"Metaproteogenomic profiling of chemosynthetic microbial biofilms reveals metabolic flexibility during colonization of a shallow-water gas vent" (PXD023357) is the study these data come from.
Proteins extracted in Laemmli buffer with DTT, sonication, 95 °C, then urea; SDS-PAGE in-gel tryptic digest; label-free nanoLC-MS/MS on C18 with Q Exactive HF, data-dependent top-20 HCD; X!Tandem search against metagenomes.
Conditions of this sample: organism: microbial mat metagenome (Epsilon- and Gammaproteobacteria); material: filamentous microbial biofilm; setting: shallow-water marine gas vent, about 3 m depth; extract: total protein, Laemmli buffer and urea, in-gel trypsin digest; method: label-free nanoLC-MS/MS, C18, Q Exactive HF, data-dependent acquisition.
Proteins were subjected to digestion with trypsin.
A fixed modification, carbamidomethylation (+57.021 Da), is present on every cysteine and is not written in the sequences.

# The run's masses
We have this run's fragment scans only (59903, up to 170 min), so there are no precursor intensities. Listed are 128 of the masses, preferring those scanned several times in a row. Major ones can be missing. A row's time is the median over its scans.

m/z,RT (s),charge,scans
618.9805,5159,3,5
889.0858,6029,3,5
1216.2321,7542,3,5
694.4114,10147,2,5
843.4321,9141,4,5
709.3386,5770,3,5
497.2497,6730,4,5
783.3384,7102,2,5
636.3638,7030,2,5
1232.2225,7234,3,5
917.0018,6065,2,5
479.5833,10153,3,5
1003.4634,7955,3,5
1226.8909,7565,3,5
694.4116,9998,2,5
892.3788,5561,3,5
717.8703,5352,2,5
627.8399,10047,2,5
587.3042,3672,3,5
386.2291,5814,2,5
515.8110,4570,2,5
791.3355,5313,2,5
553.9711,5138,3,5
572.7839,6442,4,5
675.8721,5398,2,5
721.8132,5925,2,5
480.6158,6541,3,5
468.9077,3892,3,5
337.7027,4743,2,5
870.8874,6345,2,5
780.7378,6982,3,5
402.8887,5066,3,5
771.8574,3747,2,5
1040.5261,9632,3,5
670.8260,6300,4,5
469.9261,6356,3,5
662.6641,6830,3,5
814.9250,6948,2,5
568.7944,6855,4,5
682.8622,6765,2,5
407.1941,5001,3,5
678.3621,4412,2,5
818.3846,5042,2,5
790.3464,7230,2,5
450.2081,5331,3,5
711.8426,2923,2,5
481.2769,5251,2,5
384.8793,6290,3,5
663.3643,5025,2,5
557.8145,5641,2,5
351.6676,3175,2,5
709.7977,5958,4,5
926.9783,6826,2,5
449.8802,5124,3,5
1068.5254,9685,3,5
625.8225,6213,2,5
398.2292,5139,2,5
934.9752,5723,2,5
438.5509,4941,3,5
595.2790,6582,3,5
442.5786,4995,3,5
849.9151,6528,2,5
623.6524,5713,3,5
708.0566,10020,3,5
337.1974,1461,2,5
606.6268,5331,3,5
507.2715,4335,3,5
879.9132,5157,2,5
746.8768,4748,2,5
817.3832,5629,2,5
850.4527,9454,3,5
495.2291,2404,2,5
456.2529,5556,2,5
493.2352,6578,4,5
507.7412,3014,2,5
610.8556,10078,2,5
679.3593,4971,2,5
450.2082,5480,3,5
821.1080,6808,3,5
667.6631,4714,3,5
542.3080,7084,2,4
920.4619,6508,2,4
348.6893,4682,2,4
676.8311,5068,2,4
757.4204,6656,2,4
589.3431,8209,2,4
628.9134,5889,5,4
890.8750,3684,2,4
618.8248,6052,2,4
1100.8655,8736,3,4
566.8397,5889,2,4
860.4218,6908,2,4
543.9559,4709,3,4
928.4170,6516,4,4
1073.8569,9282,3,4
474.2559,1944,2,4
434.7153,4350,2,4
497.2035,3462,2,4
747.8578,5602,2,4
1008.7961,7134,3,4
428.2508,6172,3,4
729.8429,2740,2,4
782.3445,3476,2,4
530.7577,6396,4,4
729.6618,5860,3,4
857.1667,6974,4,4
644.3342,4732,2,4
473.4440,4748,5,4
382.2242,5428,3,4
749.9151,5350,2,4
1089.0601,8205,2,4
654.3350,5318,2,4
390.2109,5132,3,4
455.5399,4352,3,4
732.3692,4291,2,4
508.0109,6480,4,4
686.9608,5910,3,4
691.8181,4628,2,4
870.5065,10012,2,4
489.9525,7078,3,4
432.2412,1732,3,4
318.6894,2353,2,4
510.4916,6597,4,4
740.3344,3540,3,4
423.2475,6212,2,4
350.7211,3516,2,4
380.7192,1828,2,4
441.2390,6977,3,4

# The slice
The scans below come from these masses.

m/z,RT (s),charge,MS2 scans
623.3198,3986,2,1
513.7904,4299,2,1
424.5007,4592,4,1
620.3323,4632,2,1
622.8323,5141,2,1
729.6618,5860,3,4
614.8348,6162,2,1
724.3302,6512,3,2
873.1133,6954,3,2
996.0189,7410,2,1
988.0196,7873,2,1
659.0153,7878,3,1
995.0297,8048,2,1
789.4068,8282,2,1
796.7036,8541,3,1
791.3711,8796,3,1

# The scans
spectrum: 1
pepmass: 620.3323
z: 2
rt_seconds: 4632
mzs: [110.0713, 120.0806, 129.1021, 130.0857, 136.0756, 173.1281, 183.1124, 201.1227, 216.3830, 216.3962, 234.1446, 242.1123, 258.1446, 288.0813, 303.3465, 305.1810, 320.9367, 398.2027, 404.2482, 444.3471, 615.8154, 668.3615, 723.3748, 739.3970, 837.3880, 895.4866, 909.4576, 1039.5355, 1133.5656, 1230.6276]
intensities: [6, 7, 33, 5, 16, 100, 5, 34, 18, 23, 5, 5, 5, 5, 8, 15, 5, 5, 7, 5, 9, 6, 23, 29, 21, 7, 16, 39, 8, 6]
Marked peaks: {"234.14": "y2+", "305.18": "y3+", "404.25": "y4+", "668.36": "y6+", "739.40": "y7+", "895.49": "y9+", "1039.54": "y11+", "201.12": "b2+", "258.14": "b3+", "129.10": "y1-H2O+", "130.09": "y1-NH3+", "183.11": "b2-H2O+", "173.13": "a2+", "136.08": "imm. Y"}
Rank 1: SLGSGVATYVASK
Estimated confidence: 99%

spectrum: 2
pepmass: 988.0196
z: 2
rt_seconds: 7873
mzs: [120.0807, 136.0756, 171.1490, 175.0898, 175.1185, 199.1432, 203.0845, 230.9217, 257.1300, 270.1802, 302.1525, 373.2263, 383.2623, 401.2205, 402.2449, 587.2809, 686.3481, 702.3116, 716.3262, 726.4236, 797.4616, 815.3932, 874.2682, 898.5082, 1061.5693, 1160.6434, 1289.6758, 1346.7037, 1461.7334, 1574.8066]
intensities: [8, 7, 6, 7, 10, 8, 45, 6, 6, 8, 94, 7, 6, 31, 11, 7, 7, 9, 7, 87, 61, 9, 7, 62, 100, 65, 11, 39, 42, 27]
Marked peaks: {"175.12": "y1+", "402.24": "y3+", "726.42": "y6+", "797.46": "y7+", "898.51": "y8+", "1061.57": "y9+", "1160.64": "y10+", "1289.68": "y11+", "1346.70": "y12+", "1461.73": "y13+", "1574.81": "y14+", "203.08": "b2+", "302.15": "b3+", "401.22": "b4+", "686.35": "b7+", "815.39": "b8+", "175.09": "a2+", "373.23": "a4+", "171.15": "internal VV-CO", "199.14": "internal VV", "270.18": "internal AVV", "383.26": "internal AVVL", "136.08": "imm. Y"}
Rank 1: MAVVLDGEVYTAPNIVQR
Estimated confidence: 99%

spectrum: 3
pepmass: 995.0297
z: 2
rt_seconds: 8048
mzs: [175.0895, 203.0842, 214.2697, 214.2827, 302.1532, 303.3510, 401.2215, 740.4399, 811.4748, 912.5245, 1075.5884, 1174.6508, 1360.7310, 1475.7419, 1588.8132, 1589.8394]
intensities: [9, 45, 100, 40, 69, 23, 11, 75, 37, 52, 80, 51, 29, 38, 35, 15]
Against scan 2, the neutral mass is about 14.02 Da heavier. The peaks in common include scan 2's b2+, b3+ and b4+. Moved by the same mass: scan 2's y6+ to 740.44, y7+ to 811.47, y8+ to 912.52, y9+ to 1075.59, y10+ to 1174.65.
Marked peaks: {"740.44": "y6+", "811.47": "y7+", "912.52": "y8+", "1075.59": "y9+", "1174.65": "y10+", "1360.73": "y12+", "1475.74": "y13+", "1588.81": "y14+", "203.08": "b2+", "302.15": "b3+", "401.22": "b4+", "175.09": "a2+"}
Rank 1: MAVVLDGEVYTAPNIVQR[Methyl]
Estimated confidence: 80%

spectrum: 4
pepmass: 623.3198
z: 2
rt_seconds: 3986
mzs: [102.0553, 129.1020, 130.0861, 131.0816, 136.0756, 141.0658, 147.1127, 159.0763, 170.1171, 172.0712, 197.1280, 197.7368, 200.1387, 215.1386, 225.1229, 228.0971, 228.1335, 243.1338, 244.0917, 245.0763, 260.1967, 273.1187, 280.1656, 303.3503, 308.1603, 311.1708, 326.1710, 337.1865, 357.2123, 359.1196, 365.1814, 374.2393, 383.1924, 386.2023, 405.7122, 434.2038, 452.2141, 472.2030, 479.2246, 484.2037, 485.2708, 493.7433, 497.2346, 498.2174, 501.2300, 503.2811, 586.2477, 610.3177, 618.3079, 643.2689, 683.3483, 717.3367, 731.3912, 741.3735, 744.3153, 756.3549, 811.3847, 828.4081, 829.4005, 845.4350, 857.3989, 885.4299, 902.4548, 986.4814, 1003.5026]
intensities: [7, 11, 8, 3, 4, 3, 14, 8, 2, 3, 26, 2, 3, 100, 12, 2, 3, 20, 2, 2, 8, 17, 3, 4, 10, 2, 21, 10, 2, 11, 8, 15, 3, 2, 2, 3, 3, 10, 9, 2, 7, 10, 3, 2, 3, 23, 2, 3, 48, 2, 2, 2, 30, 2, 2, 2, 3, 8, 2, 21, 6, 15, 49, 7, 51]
Marked peaks: none made
Rank 1: no peptide assigned

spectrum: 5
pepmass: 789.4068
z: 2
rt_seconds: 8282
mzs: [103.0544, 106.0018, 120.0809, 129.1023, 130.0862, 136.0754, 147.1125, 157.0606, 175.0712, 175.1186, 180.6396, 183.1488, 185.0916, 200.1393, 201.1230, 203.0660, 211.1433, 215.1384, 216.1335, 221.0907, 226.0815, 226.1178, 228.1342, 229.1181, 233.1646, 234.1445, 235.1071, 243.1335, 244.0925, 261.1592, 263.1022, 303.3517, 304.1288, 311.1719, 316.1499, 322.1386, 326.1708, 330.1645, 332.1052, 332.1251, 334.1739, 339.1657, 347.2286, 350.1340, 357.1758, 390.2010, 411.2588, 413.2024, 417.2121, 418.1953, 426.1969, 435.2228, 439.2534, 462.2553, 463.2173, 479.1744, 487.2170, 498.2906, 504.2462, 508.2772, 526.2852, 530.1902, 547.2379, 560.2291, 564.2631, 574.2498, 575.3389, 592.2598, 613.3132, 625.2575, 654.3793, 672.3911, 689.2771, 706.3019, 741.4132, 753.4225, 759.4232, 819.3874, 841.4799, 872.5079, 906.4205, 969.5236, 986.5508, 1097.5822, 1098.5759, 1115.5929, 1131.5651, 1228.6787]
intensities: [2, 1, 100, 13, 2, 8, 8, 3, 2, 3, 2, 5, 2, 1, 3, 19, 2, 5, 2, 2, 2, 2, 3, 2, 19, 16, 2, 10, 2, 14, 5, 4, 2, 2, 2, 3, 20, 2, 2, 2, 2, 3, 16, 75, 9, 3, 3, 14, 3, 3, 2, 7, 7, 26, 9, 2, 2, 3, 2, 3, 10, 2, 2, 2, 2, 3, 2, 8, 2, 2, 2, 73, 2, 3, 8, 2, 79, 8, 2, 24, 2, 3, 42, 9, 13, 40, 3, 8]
Marked peaks: {"147.11": "y1+", "234.14": "y2+", "347.23": "y3+", "462.26": "y4+", "575.34": "y5+", "672.39": "y6+", "759.42": "y7+", "872.51": "y8+", "986.55": "y9+", "1115.59": "y10+", "1228.68": "y11+", "203.07": "b2+", "350.13": "b3+", "463.22": "b4+", "592.26": "b5+", "706.30": "b6+", "819.39": "b7+", "906.42": "b8+", "129.10": "y1-H2O+", "130.09": "y1-NH3+", "216.13": "y2-H2O+", "654.38": "y6-H2O+", "741.41": "y7-H2O+", "969.52": "y9-NH3+", "1097.58": "y10-H2O+", "1098.58": "y10-NH3+", "332.13": "b3-H2O+", "574.25": "b5-H2O+", "689.28": "b6-NH3+", "175.07": "a2+", "322.14": "a3+", "435.22": "a4+", "564.26": "a5+", "183.15": "internal PI-CO", "185.09": "internal SP", "200.14": "internal NL-CO", "201.12": "internal LS", "211.14": "internal PI", "215.14": "internal LE-CO", "226.08": "internal EN-H2O", "228.13": "internal NL", "229.12": "internal ID", "233.16": "internal FL-CO", "235.11": "internal DF-CO", "243.13": "internal LE", "244.09": "internal EN", "261.16": "internal FL", "263.10": "internal DF", "316.15": "internal DLS", "326.17": "internal PID", "339.17": "internal LEN-H2O", "357.18": "internal LEN", "390.20": "internal FLE", "411.26": "internal LSPI", "413.20": "internal SPID", "439.25": "internal PIDL", "504.25": "internal FLEN", "526.29": "internal PIDLS", "120.08": "imm. F"}
Rank 1: SDFLENLSPIDLSK
Estimated confidence: 99%

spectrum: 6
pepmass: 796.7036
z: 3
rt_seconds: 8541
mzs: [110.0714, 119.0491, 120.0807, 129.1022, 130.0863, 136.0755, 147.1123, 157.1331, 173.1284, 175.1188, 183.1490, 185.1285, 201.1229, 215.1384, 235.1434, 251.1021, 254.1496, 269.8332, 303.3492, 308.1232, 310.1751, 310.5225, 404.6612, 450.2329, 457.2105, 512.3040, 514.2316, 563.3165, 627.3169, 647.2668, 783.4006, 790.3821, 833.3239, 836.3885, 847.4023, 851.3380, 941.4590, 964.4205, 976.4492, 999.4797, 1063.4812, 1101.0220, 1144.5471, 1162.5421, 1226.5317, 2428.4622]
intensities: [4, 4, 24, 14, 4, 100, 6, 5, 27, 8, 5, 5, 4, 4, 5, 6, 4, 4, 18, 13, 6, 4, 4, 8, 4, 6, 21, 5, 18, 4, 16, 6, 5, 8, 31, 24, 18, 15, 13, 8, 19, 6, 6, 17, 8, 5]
Marked peaks: {"147.11": "y1+", "310.18": "y2+", "457.21": "y3+", "514.23": "y4+", "627.32": "y5+", "790.38": "y6+", "847.40": "y7+", "976.45": "y8+", "1226.53": "y10+", "308.12": "b3+", "851.34": "b8+", "964.42": "b9+", "1063.48": "b10+", "1162.54": "b11+", "129.10": "y1-H2O+", "130.09": "y1-NH3+", "450.23": "y4-CH4SO+", "563.32": "y5-CH4SO+", "783.40": "y7-CH4SO+", "999.48": "y9-CH4SO+", "647.27": "b6-H2O+", "833.32": "b8-H2O+", "1144.55": "b11-H2O+", "251.10": "internal YS", "136.08": "imm. Y"}
Rank 1: SGYLDEADIVVYSEGYLGM[Oxidation]YK
Estimated confidence: 99%

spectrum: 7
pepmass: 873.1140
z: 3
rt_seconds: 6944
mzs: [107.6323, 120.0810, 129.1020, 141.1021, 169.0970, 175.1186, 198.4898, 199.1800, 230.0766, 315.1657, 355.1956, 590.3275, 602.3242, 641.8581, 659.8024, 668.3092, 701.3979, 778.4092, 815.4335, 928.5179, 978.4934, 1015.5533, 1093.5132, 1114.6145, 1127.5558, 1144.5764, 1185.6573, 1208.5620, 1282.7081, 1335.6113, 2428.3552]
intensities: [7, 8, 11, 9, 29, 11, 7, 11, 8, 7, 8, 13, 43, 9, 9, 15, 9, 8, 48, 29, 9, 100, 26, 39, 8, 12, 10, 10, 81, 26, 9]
Marked peaks: {"175.12": "y1+", "602.32": "y5+", "701.40": "y6+", "815.43": "y7+", "928.52": "y8+", "1015.55": "y9+", "1114.61": "y10+", "1185.66": "y11+", "1282.71": "y12+", "641.86": "y12++", "590.33": "b5+", "778.41": "b7+", "978.49": "b9+", "1093.51": "b10+", "1335.61": "b12+", "668.31": "b12++", "659.80": "b12-NH3++", "141.10": "internal PA-CO", "169.10": "internal PA", "230.08": "internal DN", "315.17": "internal SQV", "355.20": "internal PAVS", "120.08": "imm. F"}
Rank 1: KSQVFSTAEDNQPAVSINVLQGER
Estimated confidence: 99%

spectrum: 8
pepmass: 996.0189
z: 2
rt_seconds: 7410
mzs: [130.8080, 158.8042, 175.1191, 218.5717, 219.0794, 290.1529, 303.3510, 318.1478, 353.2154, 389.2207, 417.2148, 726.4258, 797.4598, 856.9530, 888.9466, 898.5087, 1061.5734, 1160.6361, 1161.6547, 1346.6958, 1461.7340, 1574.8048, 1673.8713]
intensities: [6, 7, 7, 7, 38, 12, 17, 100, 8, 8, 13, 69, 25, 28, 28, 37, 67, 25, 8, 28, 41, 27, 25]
Compared with scan 2, the neutral mass is about 16.00 Da heavier. Recurring here: that scan's y6+, y7+, y8+, y9+, y10+, y12+, y13+ and y14+. Moved by the same mass: scan 2's b2+ to 219.08, b3+ to 318.15, b4+ to 417.21.
Marked peaks: {"175.12": "y1+", "726.43": "y6+", "797.46": "y7+", "898.51": "y8+", "1061.57": "y9+", "1160.64": "y10+", "1346.70": "y12+", "1461.73": "y13+", "1574.80": "y14+", "1673.87": "y15+", "219.08": "b2+", "318.15": "b3+", "417.21": "b4+", "353.22": "b4-CH4SO+", "290.15": "a3+", "389.22": "a4+"}
Rank 1: M[Oxidation]AVVLDGEVYTAPNIVQR
Estimated confidence: 99%

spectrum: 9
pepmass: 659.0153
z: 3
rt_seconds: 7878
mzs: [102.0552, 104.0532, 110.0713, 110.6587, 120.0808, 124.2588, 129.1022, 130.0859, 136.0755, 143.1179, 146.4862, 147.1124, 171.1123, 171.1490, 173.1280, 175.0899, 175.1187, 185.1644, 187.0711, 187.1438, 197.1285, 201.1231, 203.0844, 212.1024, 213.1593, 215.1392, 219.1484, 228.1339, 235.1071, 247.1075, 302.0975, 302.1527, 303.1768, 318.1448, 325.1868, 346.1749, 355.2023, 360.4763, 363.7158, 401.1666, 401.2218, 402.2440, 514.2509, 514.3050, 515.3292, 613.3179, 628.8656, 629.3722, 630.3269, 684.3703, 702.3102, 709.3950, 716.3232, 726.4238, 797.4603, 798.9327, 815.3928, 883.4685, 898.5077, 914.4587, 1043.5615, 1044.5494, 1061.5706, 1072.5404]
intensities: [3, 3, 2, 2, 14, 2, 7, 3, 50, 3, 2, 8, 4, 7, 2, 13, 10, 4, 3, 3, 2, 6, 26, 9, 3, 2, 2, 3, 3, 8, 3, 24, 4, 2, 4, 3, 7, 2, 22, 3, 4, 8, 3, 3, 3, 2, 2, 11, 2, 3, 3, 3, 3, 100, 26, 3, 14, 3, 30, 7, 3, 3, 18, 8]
Same neutral mass as scan 2, at another charge and at about the same time. Shared peaks include scan 2's b4+, b8+, y1+, y3+, y6+, y7+, y8+ and y9+.
Marked peaks: {"175.12": "y1+", "303.18": "y2+", "402.24": "y3+", "515.33": "y4+", "629.37": "y5+", "726.42": "y6+", "363.72": "y6++", "797.46": "y7+", "898.51": "y8+", "1061.57": "y9+", "203.08": "b2+", "302.15": "b3+", "401.22": "b4+", "514.31": "b5+", "815.39": "b8+", "914.46": "b9+", "709.40": "y6-NH3+", "355.20": "y6-NH3++", "1043.56": "y9-H2O+", "1044.55": "y9-NH3+", "175.09": "a2+", "143.12": "internal AV-CO", "171.11": "internal AV", "185.16": "internal VL-CO", "187.07": "internal GE", "212.10": "internal PN", "213.16": "internal VL", "228.13": "internal NI", "302.10": "internal DGE", "325.19": "internal PNI", "401.17": "internal DGEV", "102.06": "imm. E", "104.05": "imm. M", "136.08": "imm. Y"}
Rank 1: MAVVLDGEVYTAPNIVQR
Estimated confidence: 99%

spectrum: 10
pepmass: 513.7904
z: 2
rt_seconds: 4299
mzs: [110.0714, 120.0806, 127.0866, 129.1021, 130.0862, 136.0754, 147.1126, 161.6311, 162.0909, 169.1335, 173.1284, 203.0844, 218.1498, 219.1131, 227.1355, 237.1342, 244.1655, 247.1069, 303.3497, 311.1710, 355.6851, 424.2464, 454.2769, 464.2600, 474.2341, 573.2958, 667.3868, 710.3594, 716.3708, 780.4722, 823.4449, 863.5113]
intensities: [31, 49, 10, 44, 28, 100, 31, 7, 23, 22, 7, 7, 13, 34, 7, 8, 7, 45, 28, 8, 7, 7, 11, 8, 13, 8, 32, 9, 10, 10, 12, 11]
Marked peaks: {"147.11": "y1+", "218.15": "y2+", "454.28": "y4+", "667.39": "y6+", "780.47": "y7+", "247.11": "b2+", "474.23": "b4+", "710.36": "b6+", "355.69": "b6++", "129.10": "y1-H2O+", "130.09": "y1-NH3+", "162.09": "a1+", "219.11": "a2+", "237.13": "internal VH", "464.26": "internal LNVH", "110.07": "imm. H", "136.08": "imm. Y"}
Rank 1: [Delta:H(2)C(2)]-YGLNVHVAK
Estimated confidence: 75%

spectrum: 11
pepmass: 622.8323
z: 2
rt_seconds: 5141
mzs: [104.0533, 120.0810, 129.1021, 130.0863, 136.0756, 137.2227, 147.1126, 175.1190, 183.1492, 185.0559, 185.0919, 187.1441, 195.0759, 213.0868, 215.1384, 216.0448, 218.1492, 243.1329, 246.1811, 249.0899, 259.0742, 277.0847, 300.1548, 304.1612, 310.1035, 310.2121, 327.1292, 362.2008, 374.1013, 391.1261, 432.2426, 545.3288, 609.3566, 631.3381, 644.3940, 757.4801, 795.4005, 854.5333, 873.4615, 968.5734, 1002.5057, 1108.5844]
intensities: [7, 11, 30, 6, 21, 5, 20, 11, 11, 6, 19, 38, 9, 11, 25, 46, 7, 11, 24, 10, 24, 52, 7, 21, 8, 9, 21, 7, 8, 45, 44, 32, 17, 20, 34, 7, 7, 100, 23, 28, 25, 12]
Marked peaks: {"147.11": "y1+", "246.18": "y2+", "432.24": "y4+", "545.33": "y5+", "644.39": "y6+", "757.48": "y7+", "854.53": "y8+", "968.57": "y9+", "277.08": "b2+", "391.13": "b3+", "129.10": "y1-H2O+", "130.09": "y1-NH3+", "213.09": "b2-CH4SO+", "259.07": "b2-H2O+", "327.13": "b3-CH4SO+", "374.10": "b3-NH3+", "795.40": "b7-H2O+", "249.09": "a2+", "300.15": "internal IGE", "310.21": "internal PIV", "609.36": "internal PIVIGE", "104.05": "imm. M"}
Rank 1: M[Oxidation]ENPIVIGEVK
Estimated confidence: 99%

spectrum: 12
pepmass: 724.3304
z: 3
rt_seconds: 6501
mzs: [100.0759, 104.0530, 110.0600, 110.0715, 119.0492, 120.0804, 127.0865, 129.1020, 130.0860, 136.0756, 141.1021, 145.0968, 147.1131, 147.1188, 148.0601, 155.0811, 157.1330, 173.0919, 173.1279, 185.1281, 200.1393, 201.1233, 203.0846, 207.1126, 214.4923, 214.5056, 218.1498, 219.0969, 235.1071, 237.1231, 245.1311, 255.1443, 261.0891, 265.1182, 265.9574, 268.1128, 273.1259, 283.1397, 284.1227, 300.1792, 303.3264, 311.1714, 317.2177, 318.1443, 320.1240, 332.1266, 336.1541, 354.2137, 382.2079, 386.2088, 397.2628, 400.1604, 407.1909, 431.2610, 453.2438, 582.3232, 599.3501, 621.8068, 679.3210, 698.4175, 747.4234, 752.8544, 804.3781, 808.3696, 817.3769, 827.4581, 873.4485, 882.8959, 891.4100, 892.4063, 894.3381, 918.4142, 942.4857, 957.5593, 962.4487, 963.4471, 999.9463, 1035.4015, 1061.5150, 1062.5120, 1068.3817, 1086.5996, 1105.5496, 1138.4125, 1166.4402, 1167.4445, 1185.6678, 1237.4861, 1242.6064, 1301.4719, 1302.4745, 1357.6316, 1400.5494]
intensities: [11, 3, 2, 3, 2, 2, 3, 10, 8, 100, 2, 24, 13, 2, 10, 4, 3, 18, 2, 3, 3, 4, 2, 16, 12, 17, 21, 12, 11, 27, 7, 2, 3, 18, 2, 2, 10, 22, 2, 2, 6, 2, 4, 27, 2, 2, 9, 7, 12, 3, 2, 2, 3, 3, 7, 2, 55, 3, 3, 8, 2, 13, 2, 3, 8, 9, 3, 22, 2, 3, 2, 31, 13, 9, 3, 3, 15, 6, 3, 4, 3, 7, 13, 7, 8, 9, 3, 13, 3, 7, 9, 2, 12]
Marked peaks: {"147.11": "y1+", "218.15": "y2+", "317.22": "y3+", "431.26": "y4+", "599.35": "y6+", "300.18": "y6++", "698.42": "y7+", "827.46": "y8+", "942.49": "y9+", "1105.55": "y10+", "1242.61": "y11+", "621.81": "y11++", "1357.63": "y12+", "679.32": "y12++", "752.85": "y13++", "817.38": "y14++", "882.90": "y15++", "918.41": "y16++", "999.95": "y17++", "173.09": "b2+", "336.15": "b3+", "407.19": "b4+", "129.10": "y1-H2O+", "130.09": "y1-NH3+", "200.14": "y2-H2O+", "201.12": "y2-NH3+", "582.32": "y6-NH3+", "808.37": "y14-H2O++", "155.08": "b2-H2O+", "318.14": "b3-H2O+", "145.10": "a2+", "203.08": "internal AM", "207.11": "internal YA-CO", "235.11": "internal YA", "237.12": "internal TY-CO", "261.09": "internal ME", "265.12": "internal TY", "283.14": "internal PAN", "332.13": "internal AME", "382.21": "internal VPAN", "400.16": "internal FDH", "453.24": "internal PANVA", "104.05": "imm. M", "110.07": "imm. H", "120.08": "imm. F", "136.08": "imm. Y"}
Rank 1: ATYAMEFDHYDEVPANVAK
Estimated confidence: 99%

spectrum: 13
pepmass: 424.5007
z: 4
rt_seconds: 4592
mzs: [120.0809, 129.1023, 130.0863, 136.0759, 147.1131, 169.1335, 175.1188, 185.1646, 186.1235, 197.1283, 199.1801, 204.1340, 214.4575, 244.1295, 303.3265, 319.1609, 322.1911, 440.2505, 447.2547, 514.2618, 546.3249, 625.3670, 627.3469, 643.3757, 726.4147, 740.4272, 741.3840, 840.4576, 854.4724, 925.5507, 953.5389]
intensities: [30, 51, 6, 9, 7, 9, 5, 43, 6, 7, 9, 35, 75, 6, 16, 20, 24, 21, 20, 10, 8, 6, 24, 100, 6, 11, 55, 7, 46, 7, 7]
Marked peaks: {"147.11": "y1+", "204.13": "y2+", "319.16": "y3+", "447.25": "y4+", "546.32": "y5+", "643.38": "y6+", "322.19": "y6++", "726.41": "b6+", "953.54": "b8+", "129.10": "y1-H2O+", "130.09": "y1-NH3+", "186.12": "y2-H2O+", "625.37": "y6-H2O+", "185.16": "a2+", "925.55": "a8+", "169.13": "internal VP-CO", "197.13": "internal VP", "244.13": "internal KD", "440.25": "internal PVKD", "514.26": "internal IRED"}
Rank 1: VLIREDLNVPVKDGK
Estimated confidence: 99%

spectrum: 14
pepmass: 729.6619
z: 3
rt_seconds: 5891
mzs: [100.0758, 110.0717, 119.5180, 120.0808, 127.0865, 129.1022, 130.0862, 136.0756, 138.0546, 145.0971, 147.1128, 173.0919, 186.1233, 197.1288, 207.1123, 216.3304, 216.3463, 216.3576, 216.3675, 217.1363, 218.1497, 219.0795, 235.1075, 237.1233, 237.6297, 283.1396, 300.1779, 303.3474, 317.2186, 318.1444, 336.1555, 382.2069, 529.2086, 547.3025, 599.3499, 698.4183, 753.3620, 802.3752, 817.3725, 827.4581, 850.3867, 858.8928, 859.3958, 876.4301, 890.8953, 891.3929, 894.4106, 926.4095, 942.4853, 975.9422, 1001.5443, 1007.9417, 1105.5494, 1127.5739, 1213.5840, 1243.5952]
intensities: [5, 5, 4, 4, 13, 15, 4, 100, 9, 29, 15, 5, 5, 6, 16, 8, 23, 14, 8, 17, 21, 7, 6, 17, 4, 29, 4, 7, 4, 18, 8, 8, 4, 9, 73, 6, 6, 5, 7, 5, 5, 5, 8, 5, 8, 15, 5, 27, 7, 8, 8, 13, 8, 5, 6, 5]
Against scan 12, this peptide measures about 15.99 Da heavier. Shared peaks include that scan's y3+, y6+, y6++, y7+, y8+, y9+, y10+ and y14++. Shifted by that mass, divided by the ion's charge: scan 12's y15++ to 890.90, y16++ to 926.41, y17++ to 1007.94.
Marked peaks: {"147.11": "y1+", "218.15": "y2+", "317.22": "y3+", "599.35": "y6+", "300.18": "y6++", "698.42": "y7+", "827.46": "y8+", "942.49": "y9+", "1105.55": "y10+", "817.37": "y14++", "890.90": "y15++", "926.41": "y16++", "1007.94": "y17++", "173.09": "b2+", "336.16": "b3+", "129.10": "y1-H2O+", "130.09": "y1-NH3+", "858.89": "y15-CH4SO++", "894.41": "y16-CH4SO++", "975.94": "y17-CH4SO++", "318.14": "b3-H2O+", "145.10": "a2+", "197.13": "internal VP", "207.11": "internal YA-CO", "219.08": "internal AM[Oxidation]", "235.11": "internal YA", "283.14": "internal PAN", "382.21": "internal VPAN", "110.07": "imm. H", "120.08": "imm. F", "136.08": "imm. Y", "859.40": "y15-CH4SO++ isotope", "891.39": "y15++ isotope"}
Rank 1: ATYAM[Oxidation]EFDHYDEVPANVAK
Estimated confidence: 99%

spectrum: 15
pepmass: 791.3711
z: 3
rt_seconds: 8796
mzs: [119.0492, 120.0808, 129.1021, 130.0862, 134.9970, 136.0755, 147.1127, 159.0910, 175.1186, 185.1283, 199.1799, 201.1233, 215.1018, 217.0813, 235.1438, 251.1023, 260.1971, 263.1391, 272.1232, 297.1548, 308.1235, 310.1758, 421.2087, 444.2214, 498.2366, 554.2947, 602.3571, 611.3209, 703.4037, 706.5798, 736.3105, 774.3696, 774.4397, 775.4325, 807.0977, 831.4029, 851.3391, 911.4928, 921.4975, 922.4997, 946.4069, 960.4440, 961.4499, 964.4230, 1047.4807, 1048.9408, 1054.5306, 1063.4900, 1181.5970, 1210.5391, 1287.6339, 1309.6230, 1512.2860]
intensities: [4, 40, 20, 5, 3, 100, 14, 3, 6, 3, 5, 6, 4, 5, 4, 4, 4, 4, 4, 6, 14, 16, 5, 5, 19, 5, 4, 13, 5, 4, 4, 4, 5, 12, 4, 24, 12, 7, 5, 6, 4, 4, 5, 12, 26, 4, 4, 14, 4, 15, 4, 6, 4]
Relative to scan 6, this peptide measures about 16.00 Da lighter. The peaks in common include that scan's b3+, b8+, b9+, b10+, y1+ and y2+. Shifted by that mass: that scan's y4+ to 498.24, y5+ to 611.32, y7+ to 831.40, y8+ to 960.44, y10+ to 1210.54.
Marked peaks: {"147.11": "y1+", "310.18": "y2+", "498.24": "y4+", "611.32": "y5+", "831.40": "y7+", "960.44": "y8+", "1047.48": "y9+", "1210.54": "y10+", "1309.62": "y11+", "308.12": "b3+", "421.21": "b4+", "736.31": "b7+", "851.34": "b8+", "964.42": "b9+", "1063.49": "b10+", "129.10": "y1-H2O+", "130.09": "y1-NH3+", "946.41": "b9-H2O+", "217.08": "internal SE", "235.14": "internal VY-CO", "251.10": "internal YS", "263.14": "internal VY", "136.08": "imm. Y", "961.45": "y8+ isotope"}
Rank 1: SGYLDEADIVVYSEGYLGMYK
Estimated confidence: 99%

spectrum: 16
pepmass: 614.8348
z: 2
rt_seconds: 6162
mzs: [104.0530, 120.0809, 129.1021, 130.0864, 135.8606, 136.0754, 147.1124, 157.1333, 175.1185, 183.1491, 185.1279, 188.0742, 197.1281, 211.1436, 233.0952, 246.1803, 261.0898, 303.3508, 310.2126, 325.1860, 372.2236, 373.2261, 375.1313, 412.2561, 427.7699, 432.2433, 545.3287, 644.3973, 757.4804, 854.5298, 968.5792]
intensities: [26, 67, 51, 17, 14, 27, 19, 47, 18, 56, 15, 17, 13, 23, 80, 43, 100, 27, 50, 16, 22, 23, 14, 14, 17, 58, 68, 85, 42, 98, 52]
Relative to scan 11, this peptide measures about 16.00 Da lighter. Shared peaks include scan 11's y1+, y2+, y4+, y5+, y6+, y7+, y8+ and y9+. Moved by the same mass: scan 11's b2+ to 261.09, b3+ to 375.13.
Marked peaks: {"147.11": "y1+", "246.18": "y2+", "432.24": "y4+", "545.33": "y5+", "644.40": "y6+", "757.48": "y7+", "854.53": "y8+", "427.77": "y8++", "968.58": "y9+", "261.09": "b2+", "375.13": "b3+", "129.10": "y1-H2O+", "130.09": "y1-NH3+", "233.10": "a2+", "183.15": "internal PI-CO", "211.14": "internal PI", "310.21": "internal PIV", "325.19": "internal NPI", "104.05": "imm. M"}
Rank 1: MENPIVIGEVK
Estimated confidence: 99%

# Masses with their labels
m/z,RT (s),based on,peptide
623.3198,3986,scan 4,no label
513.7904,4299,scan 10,[Delta:H(2)C(2)]-YGLNVHVAK (uncertain)
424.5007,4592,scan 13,VLIREDLNVPVKDGK
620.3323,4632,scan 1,SLGSGVATYVASK
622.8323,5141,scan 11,M[Oxidation]ENPIVIGEVK
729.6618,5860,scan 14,ATYAM[Oxidation]EFDHYDEVPANVAK
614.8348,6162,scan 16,MENPIVIGEVK
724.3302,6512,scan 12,ATYAMEFDHYDEVPANVAK
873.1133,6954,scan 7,KSQVFSTAEDNQPAVSINVLQGER
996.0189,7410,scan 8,M[Oxidation]AVVLDGEVYTAPNIVQR
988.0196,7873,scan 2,MAVVLDGEVYTAPNIVQR
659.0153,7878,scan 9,MAVVLDGEVYTAPNIVQR
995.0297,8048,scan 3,MAVVLDGEVYTAPNIVQR[Methyl] (uncertain)
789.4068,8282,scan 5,SDFLENLSPIDLSK
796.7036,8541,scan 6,SGYLDEADIVVYSEGYLGM[Oxidation]YK
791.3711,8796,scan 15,SGYLDEADIVVYSEGYLGMYK